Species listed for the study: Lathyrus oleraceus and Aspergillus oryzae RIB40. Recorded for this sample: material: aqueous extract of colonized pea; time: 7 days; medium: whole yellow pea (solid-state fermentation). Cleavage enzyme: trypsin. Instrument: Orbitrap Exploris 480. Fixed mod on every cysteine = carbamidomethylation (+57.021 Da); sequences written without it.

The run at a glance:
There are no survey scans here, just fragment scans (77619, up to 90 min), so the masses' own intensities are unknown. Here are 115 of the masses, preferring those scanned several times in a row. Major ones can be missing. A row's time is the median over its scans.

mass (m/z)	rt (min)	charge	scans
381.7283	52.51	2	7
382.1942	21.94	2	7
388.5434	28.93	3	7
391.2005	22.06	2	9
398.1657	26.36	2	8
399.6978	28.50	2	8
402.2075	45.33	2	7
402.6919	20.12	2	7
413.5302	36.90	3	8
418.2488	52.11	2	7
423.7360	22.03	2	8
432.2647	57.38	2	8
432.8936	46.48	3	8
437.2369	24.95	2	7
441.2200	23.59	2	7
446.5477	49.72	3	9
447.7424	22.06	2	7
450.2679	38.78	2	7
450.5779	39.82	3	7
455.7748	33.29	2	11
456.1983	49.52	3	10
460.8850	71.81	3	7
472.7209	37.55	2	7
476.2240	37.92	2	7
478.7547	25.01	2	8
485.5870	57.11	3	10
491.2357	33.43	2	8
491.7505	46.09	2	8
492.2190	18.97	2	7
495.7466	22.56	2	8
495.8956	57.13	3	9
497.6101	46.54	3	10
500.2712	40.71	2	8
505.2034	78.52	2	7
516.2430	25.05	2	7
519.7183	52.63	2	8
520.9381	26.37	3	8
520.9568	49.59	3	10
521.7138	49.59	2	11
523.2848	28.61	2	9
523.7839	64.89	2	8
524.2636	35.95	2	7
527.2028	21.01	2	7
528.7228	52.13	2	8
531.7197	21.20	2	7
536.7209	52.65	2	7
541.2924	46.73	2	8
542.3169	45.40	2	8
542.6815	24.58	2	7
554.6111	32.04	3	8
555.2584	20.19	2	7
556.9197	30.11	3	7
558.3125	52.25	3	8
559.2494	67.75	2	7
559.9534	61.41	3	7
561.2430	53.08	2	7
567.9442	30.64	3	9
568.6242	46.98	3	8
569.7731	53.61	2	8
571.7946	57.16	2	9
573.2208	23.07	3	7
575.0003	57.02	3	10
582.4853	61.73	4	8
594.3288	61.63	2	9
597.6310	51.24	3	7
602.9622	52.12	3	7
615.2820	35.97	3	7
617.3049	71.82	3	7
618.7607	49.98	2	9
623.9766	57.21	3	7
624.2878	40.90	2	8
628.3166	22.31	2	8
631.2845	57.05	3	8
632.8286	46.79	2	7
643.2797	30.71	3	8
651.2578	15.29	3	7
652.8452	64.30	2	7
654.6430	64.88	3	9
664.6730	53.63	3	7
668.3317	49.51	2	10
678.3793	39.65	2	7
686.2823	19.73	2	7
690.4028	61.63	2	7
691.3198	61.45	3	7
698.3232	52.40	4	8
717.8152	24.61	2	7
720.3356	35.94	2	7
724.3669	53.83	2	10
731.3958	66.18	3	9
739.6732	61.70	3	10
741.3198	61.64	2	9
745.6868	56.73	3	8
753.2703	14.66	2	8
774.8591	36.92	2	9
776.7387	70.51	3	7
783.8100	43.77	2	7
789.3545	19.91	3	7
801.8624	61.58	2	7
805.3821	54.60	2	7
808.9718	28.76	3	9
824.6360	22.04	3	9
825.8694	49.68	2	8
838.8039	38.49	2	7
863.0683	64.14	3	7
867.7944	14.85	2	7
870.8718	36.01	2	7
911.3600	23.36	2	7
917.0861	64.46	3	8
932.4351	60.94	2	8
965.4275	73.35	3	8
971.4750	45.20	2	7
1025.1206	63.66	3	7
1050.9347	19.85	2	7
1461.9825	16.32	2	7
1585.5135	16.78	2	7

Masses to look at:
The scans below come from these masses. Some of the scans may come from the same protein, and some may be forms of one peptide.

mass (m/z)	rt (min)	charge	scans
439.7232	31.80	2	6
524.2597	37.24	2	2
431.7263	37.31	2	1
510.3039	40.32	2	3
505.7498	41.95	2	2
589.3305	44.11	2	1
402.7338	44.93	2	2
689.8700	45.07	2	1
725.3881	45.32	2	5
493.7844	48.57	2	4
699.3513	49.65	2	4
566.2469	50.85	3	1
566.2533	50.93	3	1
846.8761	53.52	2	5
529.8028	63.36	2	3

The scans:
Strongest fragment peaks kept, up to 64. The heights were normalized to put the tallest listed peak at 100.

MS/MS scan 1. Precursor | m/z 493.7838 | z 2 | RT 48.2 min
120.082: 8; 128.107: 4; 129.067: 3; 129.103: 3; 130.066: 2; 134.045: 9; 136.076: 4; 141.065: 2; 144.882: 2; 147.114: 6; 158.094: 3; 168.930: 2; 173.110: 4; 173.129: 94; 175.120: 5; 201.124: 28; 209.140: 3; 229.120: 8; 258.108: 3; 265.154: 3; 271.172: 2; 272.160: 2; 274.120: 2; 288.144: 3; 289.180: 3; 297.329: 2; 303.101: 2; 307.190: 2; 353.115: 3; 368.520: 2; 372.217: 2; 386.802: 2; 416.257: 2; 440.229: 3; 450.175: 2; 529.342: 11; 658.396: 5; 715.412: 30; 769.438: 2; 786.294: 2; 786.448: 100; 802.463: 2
Candidate: SIAGELQLR
Assignment confidence: confident, 99%
Protein: Beta-hexosaminidase (AO090005000639, Q2URY6)
Peak identities: 129.067 [int(AG)]; 158.094 [y1-NH3]; 173.129 [a2]; 175.120 [y1]; 201.124 [b2]; 258.108 [int(AGE)]; 271.172 [y2-NH3]; 272.160 [b3]; 416.257 [y3]; 529.342 [y4]; 658.396 [y5]; 715.412 [y6]; 786.448 [y7]

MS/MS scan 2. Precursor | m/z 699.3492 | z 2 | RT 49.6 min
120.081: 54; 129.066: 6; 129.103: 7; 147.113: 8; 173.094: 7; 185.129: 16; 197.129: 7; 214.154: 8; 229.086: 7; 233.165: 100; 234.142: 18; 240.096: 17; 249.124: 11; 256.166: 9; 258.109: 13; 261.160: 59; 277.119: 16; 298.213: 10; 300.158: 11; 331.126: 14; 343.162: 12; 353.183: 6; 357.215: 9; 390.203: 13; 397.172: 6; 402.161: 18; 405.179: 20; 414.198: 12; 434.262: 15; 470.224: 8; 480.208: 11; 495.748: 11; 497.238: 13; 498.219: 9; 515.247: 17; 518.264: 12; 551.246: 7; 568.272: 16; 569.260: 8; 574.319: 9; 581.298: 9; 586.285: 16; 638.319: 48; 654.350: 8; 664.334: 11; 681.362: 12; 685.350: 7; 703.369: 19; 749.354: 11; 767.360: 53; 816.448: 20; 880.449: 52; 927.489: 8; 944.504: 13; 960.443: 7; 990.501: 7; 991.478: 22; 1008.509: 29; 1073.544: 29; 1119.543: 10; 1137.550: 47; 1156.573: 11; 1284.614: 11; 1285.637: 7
Candidate: IFEQLEGM(ox)SLSK
Assignment confidence: confident, 99%
Protein: Beta-hexosaminidase (AO090005000639, Q2URY6)
Peak identities: 120.081 [F immonium]; 129.103 [y1-H2O]; 147.113 [y1]; 233.165 [a2]; 234.142 [y2]; 240.096 [int(EQ-H2O)]; 249.124 [int(FE-CO)]; 258.109 [int(EQ)]; 261.160 [b2]; 277.119 [int(FE)]; 300.158 [int(LEG)]; 390.203 [b3]; 405.179 [int(FEQ)]; 434.262 [y4]; 495.748 [y9-H2O++]; 518.264 [b4]; 574.319 [y6-CH4SO]; 581.298 [y5]; 638.319 [y6]; 749.354 [y7-H2O]; 767.360 [y7]; 816.448 [y8-CH4SO]; 880.449 [y8]; 944.504 [y9-CH4SO]; 990.501 [y9-H2O]; 991.478 [y9-NH3]; 1008.509 [y9]; 1073.544 [y10-CH4SO]; 1119.543 [y10-H2O]; 1137.550 [y10]; 1284.614 [y11]

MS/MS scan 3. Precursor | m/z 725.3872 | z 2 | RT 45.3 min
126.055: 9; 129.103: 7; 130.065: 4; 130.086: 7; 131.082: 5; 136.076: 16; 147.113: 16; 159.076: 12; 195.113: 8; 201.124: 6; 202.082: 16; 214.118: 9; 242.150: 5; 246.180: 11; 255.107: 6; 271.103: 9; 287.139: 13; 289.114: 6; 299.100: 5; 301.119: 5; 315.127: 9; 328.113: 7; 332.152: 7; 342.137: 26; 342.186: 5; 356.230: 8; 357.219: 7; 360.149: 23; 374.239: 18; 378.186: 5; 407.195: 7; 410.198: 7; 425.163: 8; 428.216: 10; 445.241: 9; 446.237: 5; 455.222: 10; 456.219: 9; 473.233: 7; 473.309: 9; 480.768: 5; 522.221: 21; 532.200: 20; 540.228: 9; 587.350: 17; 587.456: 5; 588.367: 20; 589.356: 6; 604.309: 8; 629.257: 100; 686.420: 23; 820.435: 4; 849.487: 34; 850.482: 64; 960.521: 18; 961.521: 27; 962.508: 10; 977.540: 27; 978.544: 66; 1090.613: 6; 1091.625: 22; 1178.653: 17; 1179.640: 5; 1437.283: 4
Candidate: ASNSLQYVNVQVK
Assignment confidence: confident, 99%
Protein: Beta-hexosaminidase (AO090005000639, Q2URY6)
Peak identities: 129.103 [y1-H2O]; 130.086 [y1-NH3]; 131.082 [a2]; 136.076 [Y immonium]; 147.113 [y1]; 159.076 [b2]; 246.180 [y2]; 255.107 [b3-H2O]; 271.103 [int(SNS-H2O)]; 289.114 [int(SNS)]; 342.137 [b4-H2O]; 356.230 [y3-H2O]; 357.219 [y3-NH3]; 360.149 [b4]; 374.239 [y3]; 445.241 [a5]; 455.222 [b5-H2O]; 473.233 [b5]; 473.309 [y4]; 480.768 [y8-NH3++]; 587.350 [y5]; 686.420 [y6]; 849.487 [y7]; 960.521 [y8-NH3]; 977.540 [y8]; 1090.613 [y9]

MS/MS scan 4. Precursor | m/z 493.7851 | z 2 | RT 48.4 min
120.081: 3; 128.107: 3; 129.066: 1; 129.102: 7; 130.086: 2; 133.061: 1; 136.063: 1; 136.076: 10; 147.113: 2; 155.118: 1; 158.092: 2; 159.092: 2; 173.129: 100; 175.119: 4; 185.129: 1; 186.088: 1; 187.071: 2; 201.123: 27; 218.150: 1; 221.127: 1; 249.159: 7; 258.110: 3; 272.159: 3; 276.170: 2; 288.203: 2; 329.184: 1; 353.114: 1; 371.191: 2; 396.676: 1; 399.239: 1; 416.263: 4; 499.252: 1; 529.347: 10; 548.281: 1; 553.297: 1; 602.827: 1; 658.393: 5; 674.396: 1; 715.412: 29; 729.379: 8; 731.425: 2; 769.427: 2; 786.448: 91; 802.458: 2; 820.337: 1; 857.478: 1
The same precursor as scan 1 and at about the same time. Shared peaks include that scan's b2, b3, y1, y3, y4, y5, y6 and y7.
Candidate: SIAGELQLR
Assignment confidence: confident, 99%
Protein: Beta-hexosaminidase (AO090005000639, Q2URY6)
Peak identities: 129.066 [int(AG)]; 158.092 [y1-NH3]; 173.129 [a2]; 175.119 [y1]; 185.129 [int(IA)]; 187.071 [int(GE)]; 201.123 [b2]; 258.110 [int(AGE)]; 272.159 [b3]; 288.203 [y2]; 329.184 [b4]; 371.191 [int(ELQ)]; 399.239 [y3-NH3]; 416.263 [y3]; 529.347 [y4]; 553.297 [b6-H2O]; 658.393 [y5]; 715.412 [y6]; 769.427 [y7-NH3]; 786.448 [y7]

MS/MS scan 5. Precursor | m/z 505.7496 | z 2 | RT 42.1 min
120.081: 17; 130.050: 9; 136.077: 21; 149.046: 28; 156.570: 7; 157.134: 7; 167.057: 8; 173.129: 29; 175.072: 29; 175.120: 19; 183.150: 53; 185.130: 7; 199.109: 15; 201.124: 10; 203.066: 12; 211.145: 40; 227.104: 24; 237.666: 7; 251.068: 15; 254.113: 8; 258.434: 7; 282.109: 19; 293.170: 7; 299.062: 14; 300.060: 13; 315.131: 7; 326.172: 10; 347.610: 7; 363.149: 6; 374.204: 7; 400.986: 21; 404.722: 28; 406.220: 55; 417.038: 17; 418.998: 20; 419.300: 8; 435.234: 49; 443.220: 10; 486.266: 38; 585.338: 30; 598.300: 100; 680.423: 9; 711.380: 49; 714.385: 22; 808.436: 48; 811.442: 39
Candidate: DSPLYPYR
Assignment confidence: confident, 99%
Protein: Beta-hexosaminidase (AO090005000639, Q2URY6)
Peak identities: 136.077 [Y immonium]; 175.072 [a2]; 175.120 [y1]; 203.066 [b2]; 282.109 [b3-H2O]; 404.722 [y6++]; 435.234 [y3]; 598.300 [y4]; 711.380 [y5]; 808.436 [y6]

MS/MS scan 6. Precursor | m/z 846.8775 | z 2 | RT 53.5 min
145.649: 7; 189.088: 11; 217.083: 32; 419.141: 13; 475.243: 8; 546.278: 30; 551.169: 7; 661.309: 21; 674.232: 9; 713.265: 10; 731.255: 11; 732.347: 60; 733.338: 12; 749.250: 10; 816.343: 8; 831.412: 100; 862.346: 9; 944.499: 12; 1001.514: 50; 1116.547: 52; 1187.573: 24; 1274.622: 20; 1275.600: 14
Candidate: TDSDSADGIVADAWNR
Assignment confidence: confident, 99%
Protein: Beta-hexosaminidase (AO090005000639, Q2URY6)
Peak identities: 189.088 [a2]; 217.083 [b2]; 419.141 [b4]; 475.243 [y3]; 546.278 [y4]; 661.309 [y5]; 674.232 [b7-H2O]; 731.255 [b8-H2O]; 732.347 [y6]; 749.250 [b8]; 831.412 [y7]; 862.346 [b9]; 944.499 [y8]; 1001.514 [y9]; 1116.547 [y10]; 1187.573 [y11]; 1274.622 [y12]

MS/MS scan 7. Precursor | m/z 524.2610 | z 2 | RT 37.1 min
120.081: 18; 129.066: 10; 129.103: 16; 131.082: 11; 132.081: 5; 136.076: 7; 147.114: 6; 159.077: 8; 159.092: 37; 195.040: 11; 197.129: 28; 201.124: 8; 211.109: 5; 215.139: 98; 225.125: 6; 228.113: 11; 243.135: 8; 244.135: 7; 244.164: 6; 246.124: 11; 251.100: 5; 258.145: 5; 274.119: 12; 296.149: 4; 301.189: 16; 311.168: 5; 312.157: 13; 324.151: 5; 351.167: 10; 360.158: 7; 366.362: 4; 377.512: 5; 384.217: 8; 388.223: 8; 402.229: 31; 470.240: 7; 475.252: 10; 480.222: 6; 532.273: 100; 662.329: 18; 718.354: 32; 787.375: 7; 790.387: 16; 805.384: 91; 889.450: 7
Candidate: EISWGSSGPK
Assignment confidence: confident, 99%
Protein: Beta-hexosaminidase (AO090005000639, Q2URY6)
Peak identities: 129.103 [y1-H2O]; 147.114 [y1]; 159.092 [W immonium]; 201.124 [int(IS)]; 215.139 [a2]; 225.125 [b2-H2O]; 243.135 [b2]; 244.164 [y2]; 246.124 [int(SW-CO)]; 274.119 [int(SW)]; 301.189 [y3]; 312.157 [b3-H2O]; 351.167 [y7-NH3++]; 388.223 [y4]; 475.252 [y5]; 532.273 [y6]; 718.354 [y7]; 787.375 [y8-H2O]; 805.384 [y8]
Likely interfering peptide: SAVQSDVWR (2+, m/z 524.27): 159.077 [b2]; 258.145 [b3]; 662.329 [y5]; 790.387 [y6]; 889.450 [y7]

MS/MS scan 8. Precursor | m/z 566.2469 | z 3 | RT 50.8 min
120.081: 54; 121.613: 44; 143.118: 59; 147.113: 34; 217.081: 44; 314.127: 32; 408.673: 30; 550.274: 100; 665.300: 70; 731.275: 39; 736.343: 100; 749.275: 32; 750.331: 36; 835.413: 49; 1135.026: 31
Candidate: TDSDSADGIVADAW(kyn)NR
Assignment confidence: doubtful, 35%
Protein: Beta-hexosaminidase (AO090005000639, Q2URY6), if the peptide is right
Peak identities: 217.081 [b2]; 550.274 [y4]; 665.300 [y5]; 736.343 [y6]; 835.413 [y7]

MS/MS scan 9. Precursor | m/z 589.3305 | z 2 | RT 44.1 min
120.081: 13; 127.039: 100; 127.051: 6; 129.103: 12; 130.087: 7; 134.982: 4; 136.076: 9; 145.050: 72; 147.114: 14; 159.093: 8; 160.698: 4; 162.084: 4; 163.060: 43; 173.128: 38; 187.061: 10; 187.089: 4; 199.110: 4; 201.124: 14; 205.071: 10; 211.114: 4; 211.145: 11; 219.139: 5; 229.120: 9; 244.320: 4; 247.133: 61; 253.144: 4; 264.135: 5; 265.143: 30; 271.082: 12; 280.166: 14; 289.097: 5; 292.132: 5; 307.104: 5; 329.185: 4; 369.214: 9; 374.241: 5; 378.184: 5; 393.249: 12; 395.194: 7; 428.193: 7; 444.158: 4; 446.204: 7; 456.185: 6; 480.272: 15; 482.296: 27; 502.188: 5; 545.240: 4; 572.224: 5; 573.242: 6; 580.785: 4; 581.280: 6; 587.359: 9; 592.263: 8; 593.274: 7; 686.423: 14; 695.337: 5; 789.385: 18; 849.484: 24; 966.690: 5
Against scan 3, the neutral mass is about 272.11 Da lighter. The peaks in common include scan 3's y1, y3, y5, y6 and y7. Moved by the same mass: that scan's b5 to 201.124 (b2 here).
Candidate: SLQYVNVQVK
Assignment confidence: fairly confident, 90%
Protein: Beta-hexosaminidase (AO090005000639, Q2URY6)
Peak identities: 129.103 [y1-H2O]; 130.087 [y1-NH3]; 136.076 [Y immonium]; 147.114 [y1]; 173.128 [a2]; 201.124 [b2]; 329.185 [b3]; 374.241 [y3]; 587.359 [y5]; 686.423 [y6]; 849.484 [y7]

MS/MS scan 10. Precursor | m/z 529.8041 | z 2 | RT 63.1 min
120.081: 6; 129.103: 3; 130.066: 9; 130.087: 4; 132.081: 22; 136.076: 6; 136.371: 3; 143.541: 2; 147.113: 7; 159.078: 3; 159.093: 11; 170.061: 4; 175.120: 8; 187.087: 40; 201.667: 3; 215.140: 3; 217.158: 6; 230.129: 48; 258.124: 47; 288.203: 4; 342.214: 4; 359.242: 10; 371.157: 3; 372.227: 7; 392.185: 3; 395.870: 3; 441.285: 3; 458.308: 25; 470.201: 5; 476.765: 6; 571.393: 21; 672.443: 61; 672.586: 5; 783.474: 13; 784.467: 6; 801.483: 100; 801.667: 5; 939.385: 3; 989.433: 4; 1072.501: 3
Candidate: AWETIVALR
Assignment confidence: confident, 99%
Protein: Beta-hexosaminidase (AO090005000639, Q2URY6)
Peak identities: 159.093 [W immonium]; 175.120 [y1]; 215.140 [int(TI)]; 230.129 [a2]; 258.124 [b2]; 288.203 [y2]; 342.214 [y3-NH3]; 359.242 [y3]; 441.285 [y4-NH3]; 458.308 [y4]; 470.201 [b4-H2O]; 571.393 [y5]; 672.443 [y6]; 783.474 [y7-H2O]; 801.483 [y7]

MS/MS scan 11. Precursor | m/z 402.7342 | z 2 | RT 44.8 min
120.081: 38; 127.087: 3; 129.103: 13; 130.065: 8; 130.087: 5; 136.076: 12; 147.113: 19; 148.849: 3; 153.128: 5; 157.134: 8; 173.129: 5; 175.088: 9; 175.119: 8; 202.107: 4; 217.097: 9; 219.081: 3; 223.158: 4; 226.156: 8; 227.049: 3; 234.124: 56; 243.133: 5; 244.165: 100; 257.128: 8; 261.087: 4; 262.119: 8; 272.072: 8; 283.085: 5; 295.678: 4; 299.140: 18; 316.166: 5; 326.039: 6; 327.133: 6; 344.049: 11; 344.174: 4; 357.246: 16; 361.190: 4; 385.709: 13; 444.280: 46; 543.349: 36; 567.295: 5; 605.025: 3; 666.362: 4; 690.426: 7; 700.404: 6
Candidate: NFVSLPK
Assignment confidence: confident, 99%
Protein: Beta-hexosaminidase (AO090005000639, Q2URY6)
Peak identities: 120.081 [F immonium]; 129.103 [y1-H2O]; 130.087 [y1-NH3]; 147.113 [y1]; 226.156 [y2-H2O]; 234.124 [a2]; 244.165 [y2]; 262.119 [b2]; 357.246 [y3]; 361.190 [b3]; 444.280 [y4]; 543.349 [y5]; 690.426 [y6]

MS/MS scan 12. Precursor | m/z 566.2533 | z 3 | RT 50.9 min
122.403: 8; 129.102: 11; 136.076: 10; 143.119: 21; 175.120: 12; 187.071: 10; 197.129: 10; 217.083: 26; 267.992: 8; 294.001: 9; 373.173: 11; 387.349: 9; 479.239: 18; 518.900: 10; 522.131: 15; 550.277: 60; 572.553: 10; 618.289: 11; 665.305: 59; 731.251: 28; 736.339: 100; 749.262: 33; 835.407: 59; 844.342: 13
Relative to scan 6, this peptide measures about 4.00 Da heavier. Shared peaks include that scan's b2 and b8. Shifted by that mass: scan 6's y3 to 479.239, y4 to 550.277, y5 to 665.305, y6 to 736.339, y7 to 835.407.
Candidate: TDSDSADGIVADAW(kyn)NR
Assignment confidence: fairly confident, 85%
Protein: Beta-hexosaminidase (AO090005000639, Q2URY6)
Peak identities: 175.120 [y1]; 187.071 [int(AD)]; 217.083 [b2]; 479.239 [y3]; 550.277 [y4]; 665.305 [y5]; 731.251 [b8-H2O]; 736.339 [y6]; 749.262 [b8]; 835.407 [y7]; 844.342 [b9-H2O]

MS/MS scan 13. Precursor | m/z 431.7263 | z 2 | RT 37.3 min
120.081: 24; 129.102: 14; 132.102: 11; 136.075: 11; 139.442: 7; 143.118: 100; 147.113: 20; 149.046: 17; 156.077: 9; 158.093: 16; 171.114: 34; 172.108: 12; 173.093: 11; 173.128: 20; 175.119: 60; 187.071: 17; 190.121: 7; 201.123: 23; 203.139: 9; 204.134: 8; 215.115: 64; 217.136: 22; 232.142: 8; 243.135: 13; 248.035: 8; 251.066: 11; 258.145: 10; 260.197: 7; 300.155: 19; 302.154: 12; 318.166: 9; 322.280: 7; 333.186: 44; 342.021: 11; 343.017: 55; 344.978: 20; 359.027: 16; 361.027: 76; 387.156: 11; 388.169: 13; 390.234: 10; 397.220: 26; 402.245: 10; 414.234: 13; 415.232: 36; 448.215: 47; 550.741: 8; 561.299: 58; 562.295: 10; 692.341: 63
Candidate: GIMLDTGR
Assignment confidence: confident, 99%
Protein: Beta-hexosaminidase (AO090005000639, Q2URY6)
Peak identities: 143.118 [a2]; 158.093 [y1-NH3]; 171.114 [b2]; 175.119 [y1]; 215.115 [y2-NH3]; 232.142 [y2]; 302.154 [b3]; 333.186 [y3]; 448.215 [y4]; 561.299 [y5]; 692.341 [y6]

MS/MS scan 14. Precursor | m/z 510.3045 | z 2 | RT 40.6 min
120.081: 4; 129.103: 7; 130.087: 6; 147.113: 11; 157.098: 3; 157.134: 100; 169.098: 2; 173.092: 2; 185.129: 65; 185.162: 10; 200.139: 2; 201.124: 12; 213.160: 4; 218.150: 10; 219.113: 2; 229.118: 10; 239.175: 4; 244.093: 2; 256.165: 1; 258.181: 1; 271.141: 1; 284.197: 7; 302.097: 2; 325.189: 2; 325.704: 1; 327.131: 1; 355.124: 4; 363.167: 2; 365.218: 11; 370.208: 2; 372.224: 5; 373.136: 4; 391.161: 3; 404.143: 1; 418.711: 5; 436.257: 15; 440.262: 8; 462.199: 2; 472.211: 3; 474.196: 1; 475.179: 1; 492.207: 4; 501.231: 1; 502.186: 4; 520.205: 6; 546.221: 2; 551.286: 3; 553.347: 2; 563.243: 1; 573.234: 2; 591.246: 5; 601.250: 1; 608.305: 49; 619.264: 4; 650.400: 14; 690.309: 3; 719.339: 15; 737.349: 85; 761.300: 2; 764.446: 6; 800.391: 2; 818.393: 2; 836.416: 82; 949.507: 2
Candidate: VGVNPLPAPR
Assignment confidence: leaning, 65%
Protein: Beta-hexosaminidase (AO090005000639, Q2URY6), if the peptide is right
Peak identities: 129.103 [a2]; 157.098 [b2]; 256.165 [b3]; 325.704 [y6++]; 370.208 [b4]; 440.262 [y4]; 553.347 [y5]; 650.400 [y6]; 764.446 [y7]

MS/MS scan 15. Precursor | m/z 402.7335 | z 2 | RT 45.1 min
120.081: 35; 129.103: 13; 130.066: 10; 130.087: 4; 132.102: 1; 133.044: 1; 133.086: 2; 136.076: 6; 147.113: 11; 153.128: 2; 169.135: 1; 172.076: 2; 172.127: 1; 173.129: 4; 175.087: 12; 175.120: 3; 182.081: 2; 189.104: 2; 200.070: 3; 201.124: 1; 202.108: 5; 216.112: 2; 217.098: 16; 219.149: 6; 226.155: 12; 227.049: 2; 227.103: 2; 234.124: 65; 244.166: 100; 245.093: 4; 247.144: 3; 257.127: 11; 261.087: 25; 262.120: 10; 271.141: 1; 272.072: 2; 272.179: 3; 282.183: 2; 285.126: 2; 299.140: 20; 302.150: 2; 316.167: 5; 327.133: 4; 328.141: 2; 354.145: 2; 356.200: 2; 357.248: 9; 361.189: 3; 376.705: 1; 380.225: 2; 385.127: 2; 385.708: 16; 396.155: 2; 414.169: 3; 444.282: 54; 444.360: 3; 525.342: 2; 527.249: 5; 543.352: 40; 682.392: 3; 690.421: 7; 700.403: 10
Same precursor as scan 11 and at about the same time. The peaks in common include that scan's b2, b3, y1, y2, y3, y4, y5 and y6.
Candidate: NFVSLPK
Assignment confidence: confident, 99%
Protein: Beta-hexosaminidase (AO090005000639, Q2URY6)
Peak identities: 120.081 [F immonium]; 129.103 [y1-H2O]; 130.087 [y1-NH3]; 147.113 [y1]; 173.129 [int(SL-CO)]; 201.124 [int(SL)]; 219.149 [int(FV-CO)]; 226.155 [y2-H2O]; 234.124 [a2]; 244.166 [y2]; 245.093 [b2-NH3]; 247.144 [int(FV)]; 262.120 [b2]; 272.179 [y5++]; 357.248 [y3]; 361.189 [b3]; 444.282 [y4]; 525.342 [y5-H2O]; 543.352 [y5]; 690.421 [y6]

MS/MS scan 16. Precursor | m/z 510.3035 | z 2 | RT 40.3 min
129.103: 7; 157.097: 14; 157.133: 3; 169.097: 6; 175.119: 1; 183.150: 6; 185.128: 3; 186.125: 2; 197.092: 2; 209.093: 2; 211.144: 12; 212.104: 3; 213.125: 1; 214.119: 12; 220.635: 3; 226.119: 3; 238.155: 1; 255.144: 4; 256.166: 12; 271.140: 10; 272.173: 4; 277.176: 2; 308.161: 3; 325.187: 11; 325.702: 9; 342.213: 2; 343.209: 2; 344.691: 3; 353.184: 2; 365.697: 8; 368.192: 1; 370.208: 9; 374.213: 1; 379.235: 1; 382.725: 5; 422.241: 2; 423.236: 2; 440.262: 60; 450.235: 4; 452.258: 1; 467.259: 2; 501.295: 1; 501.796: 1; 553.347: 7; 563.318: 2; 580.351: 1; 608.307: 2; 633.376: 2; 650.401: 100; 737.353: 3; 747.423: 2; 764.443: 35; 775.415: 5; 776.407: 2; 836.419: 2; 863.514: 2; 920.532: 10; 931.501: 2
Candidate: VGVNPLPAPR
Assignment confidence: confident, 99%
Protein: Beta-hexosaminidase (AO090005000639, Q2URY6)
Peak identities: 129.103 [a2]; 157.097 [b2]; 169.097 [int(PA)]; 175.119 [y1]; 183.150 [int(PL-CO)]; 186.125 [int(VN-CO)]; 211.144 [int(PL)]; 212.104 [int(NP)]; 214.119 [int(VN)]; 238.155 [b3-H2O]; 255.144 [y2-NH3]; 256.166 [b3]; 271.140 [int(GVN)]; 272.173 [y2]; 277.176 [y5++]; 325.187 [int(NPL)]; 325.702 [y6++]; 342.213 [a4]; 343.209 [y3]; 353.184 [b4-NH3]; 368.192 [int(GVNP)]; 370.208 [b4]; 374.213 [y7-NH3++]; 379.235 [int(PLPA)]; 382.725 [y7++]; 422.241 [int(NPLP)]; 423.236 [y4-NH3]; 440.262 [y4]; 450.235 [b5-NH3]; 452.258 [y9-NH3++]; 467.259 [b5]; 501.295 [precursor-H2O++]; 501.796 [precursor-NH3++]; 553.347 [y5]; 563.318 [b6-NH3]; 580.351 [b6]; 633.376 [y6-NH3]; 650.401 [y6]; 747.423 [y7-NH3]; 764.443 [y7]; 863.514 [y8]; 920.532 [y9]

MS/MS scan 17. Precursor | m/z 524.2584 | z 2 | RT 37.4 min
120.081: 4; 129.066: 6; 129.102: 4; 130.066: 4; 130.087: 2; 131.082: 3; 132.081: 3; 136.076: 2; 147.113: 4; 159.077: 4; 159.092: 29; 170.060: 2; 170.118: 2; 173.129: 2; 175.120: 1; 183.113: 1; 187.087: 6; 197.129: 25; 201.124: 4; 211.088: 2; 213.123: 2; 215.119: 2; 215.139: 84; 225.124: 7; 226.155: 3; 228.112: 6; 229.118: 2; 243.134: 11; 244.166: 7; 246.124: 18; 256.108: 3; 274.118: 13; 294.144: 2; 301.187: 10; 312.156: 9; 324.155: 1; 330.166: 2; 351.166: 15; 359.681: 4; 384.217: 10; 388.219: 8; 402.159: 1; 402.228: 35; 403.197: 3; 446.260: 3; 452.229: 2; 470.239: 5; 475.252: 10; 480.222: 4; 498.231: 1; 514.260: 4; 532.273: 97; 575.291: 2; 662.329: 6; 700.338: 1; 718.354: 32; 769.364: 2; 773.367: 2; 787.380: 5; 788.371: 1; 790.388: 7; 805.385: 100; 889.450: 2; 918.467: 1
Same precursor as scan 7 and at about the same time. Shared peaks include that scan's y1, y2, y3, y4, y5, y6, y7 and y8.
Candidate: EISWGSSGPK
Assignment confidence: confident, 99%
Protein: Beta-hexosaminidase (AO090005000639, Q2URY6)
Peak identities: 129.102 [y1-H2O]; 130.087 [y1-NH3]; 147.113 [y1]; 159.092 [W immonium]; 173.129 [int(IS-CO)]; 183.113 [int(IS-H2O)]; 201.124 [int(IS)]; 215.139 [a2]; 225.124 [b2-H2O]; 226.155 [y2-H2O]; 243.134 [b2]; 244.166 [y2]; 246.124 [int(SW-CO)]; 256.108 [int(SW-H2O)]; 274.118 [int(SW)]; 301.187 [y3]; 312.156 [b3-H2O]; 330.166 [b3]; 351.166 [y7-NH3++]; 359.681 [y7++]; 388.219 [y4]; 403.197 [y8++]; 475.252 [y5]; 498.231 [b4-H2O]; 514.260 [y6-H2O]; 532.273 [y6]; 700.338 [y7-H2O]; 718.354 [y7]; 787.380 [y8-H2O]; 805.385 [y8]; 918.467 [y9]

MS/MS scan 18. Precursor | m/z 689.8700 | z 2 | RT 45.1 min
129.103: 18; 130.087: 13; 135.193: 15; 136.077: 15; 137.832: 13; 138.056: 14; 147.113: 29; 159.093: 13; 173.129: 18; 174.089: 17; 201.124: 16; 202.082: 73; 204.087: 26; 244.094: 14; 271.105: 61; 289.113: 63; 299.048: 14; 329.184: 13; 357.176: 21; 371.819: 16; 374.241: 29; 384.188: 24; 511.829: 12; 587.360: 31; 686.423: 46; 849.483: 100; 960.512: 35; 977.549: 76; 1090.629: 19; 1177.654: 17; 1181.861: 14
Against scan 3, the neutral mass is about 71.03 Da lighter. Shared peaks include scan 3's y1, y3, y5, y6, y7, y8 and y9. Shifted by that mass: scan 3's b4 to 289.113 (b3 here).
Candidate: SNSLQYVNVQVK
Assignment confidence: confident, 99%
Protein: Beta-hexosaminidase (AO090005000639, Q2URY6)
Peak identities: 129.103 [y1-H2O]; 130.087 [y1-NH3]; 136.077 [Y immonium]; 147.113 [y1]; 173.129 [int(SL-CO)]; 174.089 [a2]; 201.124 [int(SL)]; 202.082 [b2]; 271.105 [b3-H2O]; 289.113 [b3]; 329.184 [int(SLQ)]; 374.241 [y3]; 384.188 [b4-H2O]; 587.360 [y5]; 686.423 [y6]; 849.483 [y7]; 960.512 [y8-NH3]; 977.549 [y8]; 1090.629 [y9]; 1177.654 [y10]

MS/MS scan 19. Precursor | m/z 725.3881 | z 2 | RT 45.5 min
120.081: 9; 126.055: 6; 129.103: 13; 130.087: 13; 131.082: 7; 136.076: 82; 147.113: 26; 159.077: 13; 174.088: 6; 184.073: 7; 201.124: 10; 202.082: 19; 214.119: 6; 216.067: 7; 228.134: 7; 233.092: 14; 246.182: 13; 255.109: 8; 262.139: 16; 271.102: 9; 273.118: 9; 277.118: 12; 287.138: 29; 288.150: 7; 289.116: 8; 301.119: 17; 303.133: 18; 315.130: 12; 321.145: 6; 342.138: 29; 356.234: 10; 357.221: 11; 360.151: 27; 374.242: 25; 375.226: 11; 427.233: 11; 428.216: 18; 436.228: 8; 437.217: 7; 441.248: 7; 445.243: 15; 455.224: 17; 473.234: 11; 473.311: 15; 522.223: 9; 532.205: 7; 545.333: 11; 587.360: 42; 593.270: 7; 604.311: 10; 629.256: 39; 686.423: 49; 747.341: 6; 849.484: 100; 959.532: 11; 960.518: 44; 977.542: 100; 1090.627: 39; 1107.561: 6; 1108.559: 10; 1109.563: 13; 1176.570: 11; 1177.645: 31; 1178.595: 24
Same precursor as scan 3 and at about the same time. Shared peaks include scan 3's y2, y3, y4, y5, y6, y7, y8 and y9.
Candidate: ASNSLQYVNVQVK
Assignment confidence: confident, 99%
Protein: Beta-hexosaminidase (AO090005000639, Q2URY6)
Peak identities: 129.103 [y1-H2O]; 130.087 [y1-NH3]; 131.082 [a2]; 136.076 [Y immonium]; 147.113 [y1]; 159.077 [b2]; 174.088 [int(SN-CO)]; 184.073 [int(SN-H2O)]; 201.124 [int(SL)]; 202.082 [int(SN)]; 214.119 [int(VN)]; 228.134 [int(VQ)]; 246.182 [y2]; 255.109 [b3-H2O]; 271.102 [int(SNS-H2O)]; 273.118 [b3]; 289.116 [int(SNS)]; 342.138 [b4-H2O]; 360.151 [b4]; 374.242 [y3]; 441.248 [int(VNVQ)]; 445.243 [a5]; 455.224 [b5-H2O]; 473.234 [b5]; 473.311 [y4]; 587.360 [y5]; 686.423 [y6]; 747.341 [b7-NH3]; 849.484 [y7]; 960.518 [y8-NH3]; 977.542 [y8]; 1090.627 [y9]; 1177.645 [y10]

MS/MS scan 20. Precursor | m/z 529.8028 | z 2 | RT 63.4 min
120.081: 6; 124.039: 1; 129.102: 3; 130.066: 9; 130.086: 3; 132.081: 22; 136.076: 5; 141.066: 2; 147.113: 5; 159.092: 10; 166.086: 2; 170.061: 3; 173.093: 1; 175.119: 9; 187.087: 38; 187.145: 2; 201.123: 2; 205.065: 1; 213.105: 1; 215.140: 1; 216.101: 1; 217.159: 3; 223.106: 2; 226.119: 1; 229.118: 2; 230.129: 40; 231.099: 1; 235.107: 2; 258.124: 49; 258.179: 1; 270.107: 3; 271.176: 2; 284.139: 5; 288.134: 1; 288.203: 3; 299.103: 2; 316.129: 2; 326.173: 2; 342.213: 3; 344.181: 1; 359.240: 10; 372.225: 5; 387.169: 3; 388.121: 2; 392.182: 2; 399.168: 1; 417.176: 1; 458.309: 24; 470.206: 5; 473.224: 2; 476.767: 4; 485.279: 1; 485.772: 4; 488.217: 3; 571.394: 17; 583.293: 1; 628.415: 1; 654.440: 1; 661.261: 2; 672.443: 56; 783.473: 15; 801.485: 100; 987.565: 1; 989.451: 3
The same precursor as scan 10 and at about the same time. Recurring here: that scan's b2, y1, y2, y3, y4, y5, y6 and y7.
Candidate: AWETIVALR
Assignment confidence: confident, 99%
Protein: Beta-hexosaminidase (AO090005000639, Q2URY6)
Peak identities: 159.092 [W immonium]; 175.119 [y1]; 187.145 [int(TI-CO)]; 215.140 [int(TI)]; 230.129 [a2]; 231.099 [int(ET)]; 258.124 [b2]; 271.176 [y2-NH3]; 288.134 [int(WE-CO)]; 288.203 [y2]; 316.129 [int(WE)]; 326.173 [int(ETI-H2O)]; 342.213 [y3-NH3]; 344.181 [int(ETI)]; 359.240 [y3]; 387.169 [b3]; 399.168 [int(WET-H2O)]; 417.176 [int(WET)]; 458.309 [y4]; 470.206 [b4-H2O]; 485.279 [y8-H2O++]; 485.772 [y8-NH3++]; 488.217 [b4]; 571.394 [y5]; 583.293 [b5-H2O]; 672.443 [y6]; 783.473 [y7-H2O]; 801.485 [y7]; 987.565 [y8]

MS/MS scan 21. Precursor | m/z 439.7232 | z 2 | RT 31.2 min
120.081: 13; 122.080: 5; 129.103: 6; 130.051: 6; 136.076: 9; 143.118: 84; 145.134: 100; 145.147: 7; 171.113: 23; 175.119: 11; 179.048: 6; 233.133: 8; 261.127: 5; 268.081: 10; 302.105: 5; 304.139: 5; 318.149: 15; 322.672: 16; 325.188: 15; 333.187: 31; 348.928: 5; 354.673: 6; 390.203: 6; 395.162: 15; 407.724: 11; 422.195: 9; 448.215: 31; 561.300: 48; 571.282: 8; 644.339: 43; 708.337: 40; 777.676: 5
Against scan 13, the neutral mass is about 15.99 Da heavier. Recurring here: scan 13's b2, y1, y3, y4 and y5. Shifted by that mass: that scan's b3 to 318.149, y6 to 708.337.
Candidate: GIM(ox)LDTGR
Assignment confidence: confident, 99%
Protein: Beta-hexosaminidase (AO090005000639, Q2URY6)
Peak identities: 143.118 [a2]; 171.113 [b2]; 175.119 [y1]; 233.133 [int(IM(ox)-CO)]; 261.127 [int(IM(ox))]; 318.149 [b3]; 322.672 [y6-CH4SO++]; 333.187 [y3]; 354.673 [y6++]; 407.724 [precursor-CH4SO++]; 448.215 [y4]; 561.300 [y5]; 644.339 [y6-CH4SO]; 708.337 [y6]

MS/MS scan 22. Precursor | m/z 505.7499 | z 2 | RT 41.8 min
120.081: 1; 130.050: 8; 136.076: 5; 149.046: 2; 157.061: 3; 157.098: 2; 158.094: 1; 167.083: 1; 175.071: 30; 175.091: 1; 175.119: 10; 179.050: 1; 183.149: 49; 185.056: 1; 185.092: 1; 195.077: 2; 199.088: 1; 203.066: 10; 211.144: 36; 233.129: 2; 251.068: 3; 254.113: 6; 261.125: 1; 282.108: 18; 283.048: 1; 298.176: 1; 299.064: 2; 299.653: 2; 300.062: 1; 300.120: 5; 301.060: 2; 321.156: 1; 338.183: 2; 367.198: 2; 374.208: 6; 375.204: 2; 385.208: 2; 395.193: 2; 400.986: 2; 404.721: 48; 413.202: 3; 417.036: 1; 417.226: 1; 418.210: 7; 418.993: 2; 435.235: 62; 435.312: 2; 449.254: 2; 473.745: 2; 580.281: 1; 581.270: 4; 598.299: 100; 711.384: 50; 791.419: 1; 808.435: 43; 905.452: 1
The same precursor as scan 5 and at about the same time. Shared peaks include that scan's b2, y1, y3, y4, y5, y6 and y6++.
Candidate: DSPLYPYR
Assignment confidence: confident, 99%
Protein: Beta-hexosaminidase (AO090005000639, Q2URY6)
Peak identities: 136.076 [Y immonium]; 157.098 [int(SP-CO)]; 158.094 [y1-NH3]; 167.083 [int(SP-H2O)]; 175.071 [a2]; 175.119 [y1]; 183.149 [int(PL-CO)]; 185.056 [b2-H2O]; 185.092 [int(SP)]; 203.066 [b2]; 211.144 [int(PL)]; 233.129 [int(YP-CO)]; 261.125 [int(YP)]; 282.108 [b3-H2O]; 298.176 [int(SPL)]; 299.653 [y4++]; 300.120 [b3]; 321.156 [y2-NH3]; 338.183 [y2]; 374.208 [int(PLY)]; 385.208 [a4]; 395.193 [b4-H2O]; 404.721 [y6++]; 413.202 [b4]; 417.226 [y3-H2O]; 418.210 [y3-NH3]; 435.235 [y3]; 581.270 [y4-NH3]; 598.299 [y4]; 711.384 [y5]; 808.435 [y6]

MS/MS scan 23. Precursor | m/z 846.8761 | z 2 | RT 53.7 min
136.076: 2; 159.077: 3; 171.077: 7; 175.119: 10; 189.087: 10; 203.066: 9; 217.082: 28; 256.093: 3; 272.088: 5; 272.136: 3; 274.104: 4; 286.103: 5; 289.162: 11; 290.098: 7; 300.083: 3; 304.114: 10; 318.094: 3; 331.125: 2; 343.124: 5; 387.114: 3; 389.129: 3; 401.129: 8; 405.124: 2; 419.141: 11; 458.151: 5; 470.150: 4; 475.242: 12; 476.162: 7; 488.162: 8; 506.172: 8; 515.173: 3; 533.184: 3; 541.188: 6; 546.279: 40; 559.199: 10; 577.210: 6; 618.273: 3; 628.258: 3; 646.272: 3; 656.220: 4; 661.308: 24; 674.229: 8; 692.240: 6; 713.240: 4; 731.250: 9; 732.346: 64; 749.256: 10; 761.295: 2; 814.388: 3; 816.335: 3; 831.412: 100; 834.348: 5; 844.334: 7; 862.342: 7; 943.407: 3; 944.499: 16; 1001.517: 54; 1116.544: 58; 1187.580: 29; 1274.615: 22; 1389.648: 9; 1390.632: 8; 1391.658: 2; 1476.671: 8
Same precursor as scan 6 and at about the same time. Shared peaks include scan 6's y5, y6, y7, y8, y9, y10, y11 and y12.
Candidate: TDSDSADGIVADAWNR
Assignment confidence: confident, 99%
Protein: Beta-hexosaminidase (AO090005000639, Q2URY6)
Peak identities: 159.077 [int(SA)]; 175.119 [y1]; 189.087 [a2]; 203.066 [int(DS)]; 217.082 [b2]; 256.093 [int(DSA-H2O)]; 272.088 [int(SDS-H2O)]; 272.136 [y2-NH3]; 274.104 [int(DSA)]; 286.103 [b3-H2O]; 289.162 [y2]; 290.098 [int(SDS)]; 300.083 [int(DSD-H2O)]; 304.114 [b3]; 318.094 [int(DSD)]; 331.125 [int(SADG)]; 389.129 [int(DSAD)]; 401.129 [b4-H2O]; 405.124 [int(DSDS)]; 419.141 [b4]; 475.242 [y3]; 488.162 [b5-H2O]; 506.172 [b5]; 546.279 [y4]; 559.199 [b6-H2O]; 577.210 [b6]; 661.308 [y5]; 674.229 [b7-H2O]; 692.240 [b7]; 731.250 [b8-H2O]; 732.346 [y6]; 749.256 [b8]; 814.388 [y7-NH3]; 831.412 [y7]; 834.348 [a9]; 844.334 [b9-H2O]; 862.342 [b9]; 943.407 [b10-H2O]; 944.499 [y8]; 1001.517 [y9]; 1116.544 [y10]; 1187.580 [y11]; 1274.615 [y12]; 1389.648 [y13]; 1476.671 [y14]

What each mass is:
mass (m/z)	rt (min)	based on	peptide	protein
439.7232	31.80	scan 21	GIM(ox)LDTGR	Beta-hexosaminidase (Q2URY6)
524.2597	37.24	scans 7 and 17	EISWGSSGPK	Beta-hexosaminidase (Q2URY6)
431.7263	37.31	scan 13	GIMLDTGR	Beta-hexosaminidase (Q2URY6)
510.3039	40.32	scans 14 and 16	VGVNPLPAPR	Beta-hexosaminidase (Q2URY6)
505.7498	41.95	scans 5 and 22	DSPLYPYR	Beta-hexosaminidase (Q2URY6)
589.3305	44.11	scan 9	SLQYVNVQVK	Beta-hexosaminidase (Q2URY6)
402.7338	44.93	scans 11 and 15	NFVSLPK	Beta-hexosaminidase (Q2URY6)
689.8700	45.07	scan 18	SNSLQYVNVQVK	Beta-hexosaminidase (Q2URY6)
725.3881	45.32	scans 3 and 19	ASNSLQYVNVQVK	Beta-hexosaminidase (Q2URY6)
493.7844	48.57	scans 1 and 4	SIAGELQLR	Beta-hexosaminidase (Q2URY6)
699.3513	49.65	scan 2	IFEQLEGM(ox)SLSK	Beta-hexosaminidase (Q2URY6)
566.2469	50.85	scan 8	TDSDSADGIVADAW(kyn)NR (only a guess)	Beta-hexosaminidase (Q2URY6), if the peptide is right
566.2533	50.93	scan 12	TDSDSADGIVADAW(kyn)NR	Beta-hexosaminidase (Q2URY6)
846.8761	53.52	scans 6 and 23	TDSDSADGIVADAWNR	Beta-hexosaminidase (Q2URY6)
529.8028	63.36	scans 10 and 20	AWETIVALR	Beta-hexosaminidase (Q2URY6)

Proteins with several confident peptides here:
- Scans 1, 2, 3, 4, 5, 6, 7, 9, 10, 11, 12, 13, 15, 16, 17, 18, 19, 20, 21, 22 and 23: 12 peptides of Beta-hexosaminidase (AO090005000639, Q2URY6). These scans cover residues 19-72, 102-114 and 178-212 of its 600 residues. Scans 8 and 14 may belong here too.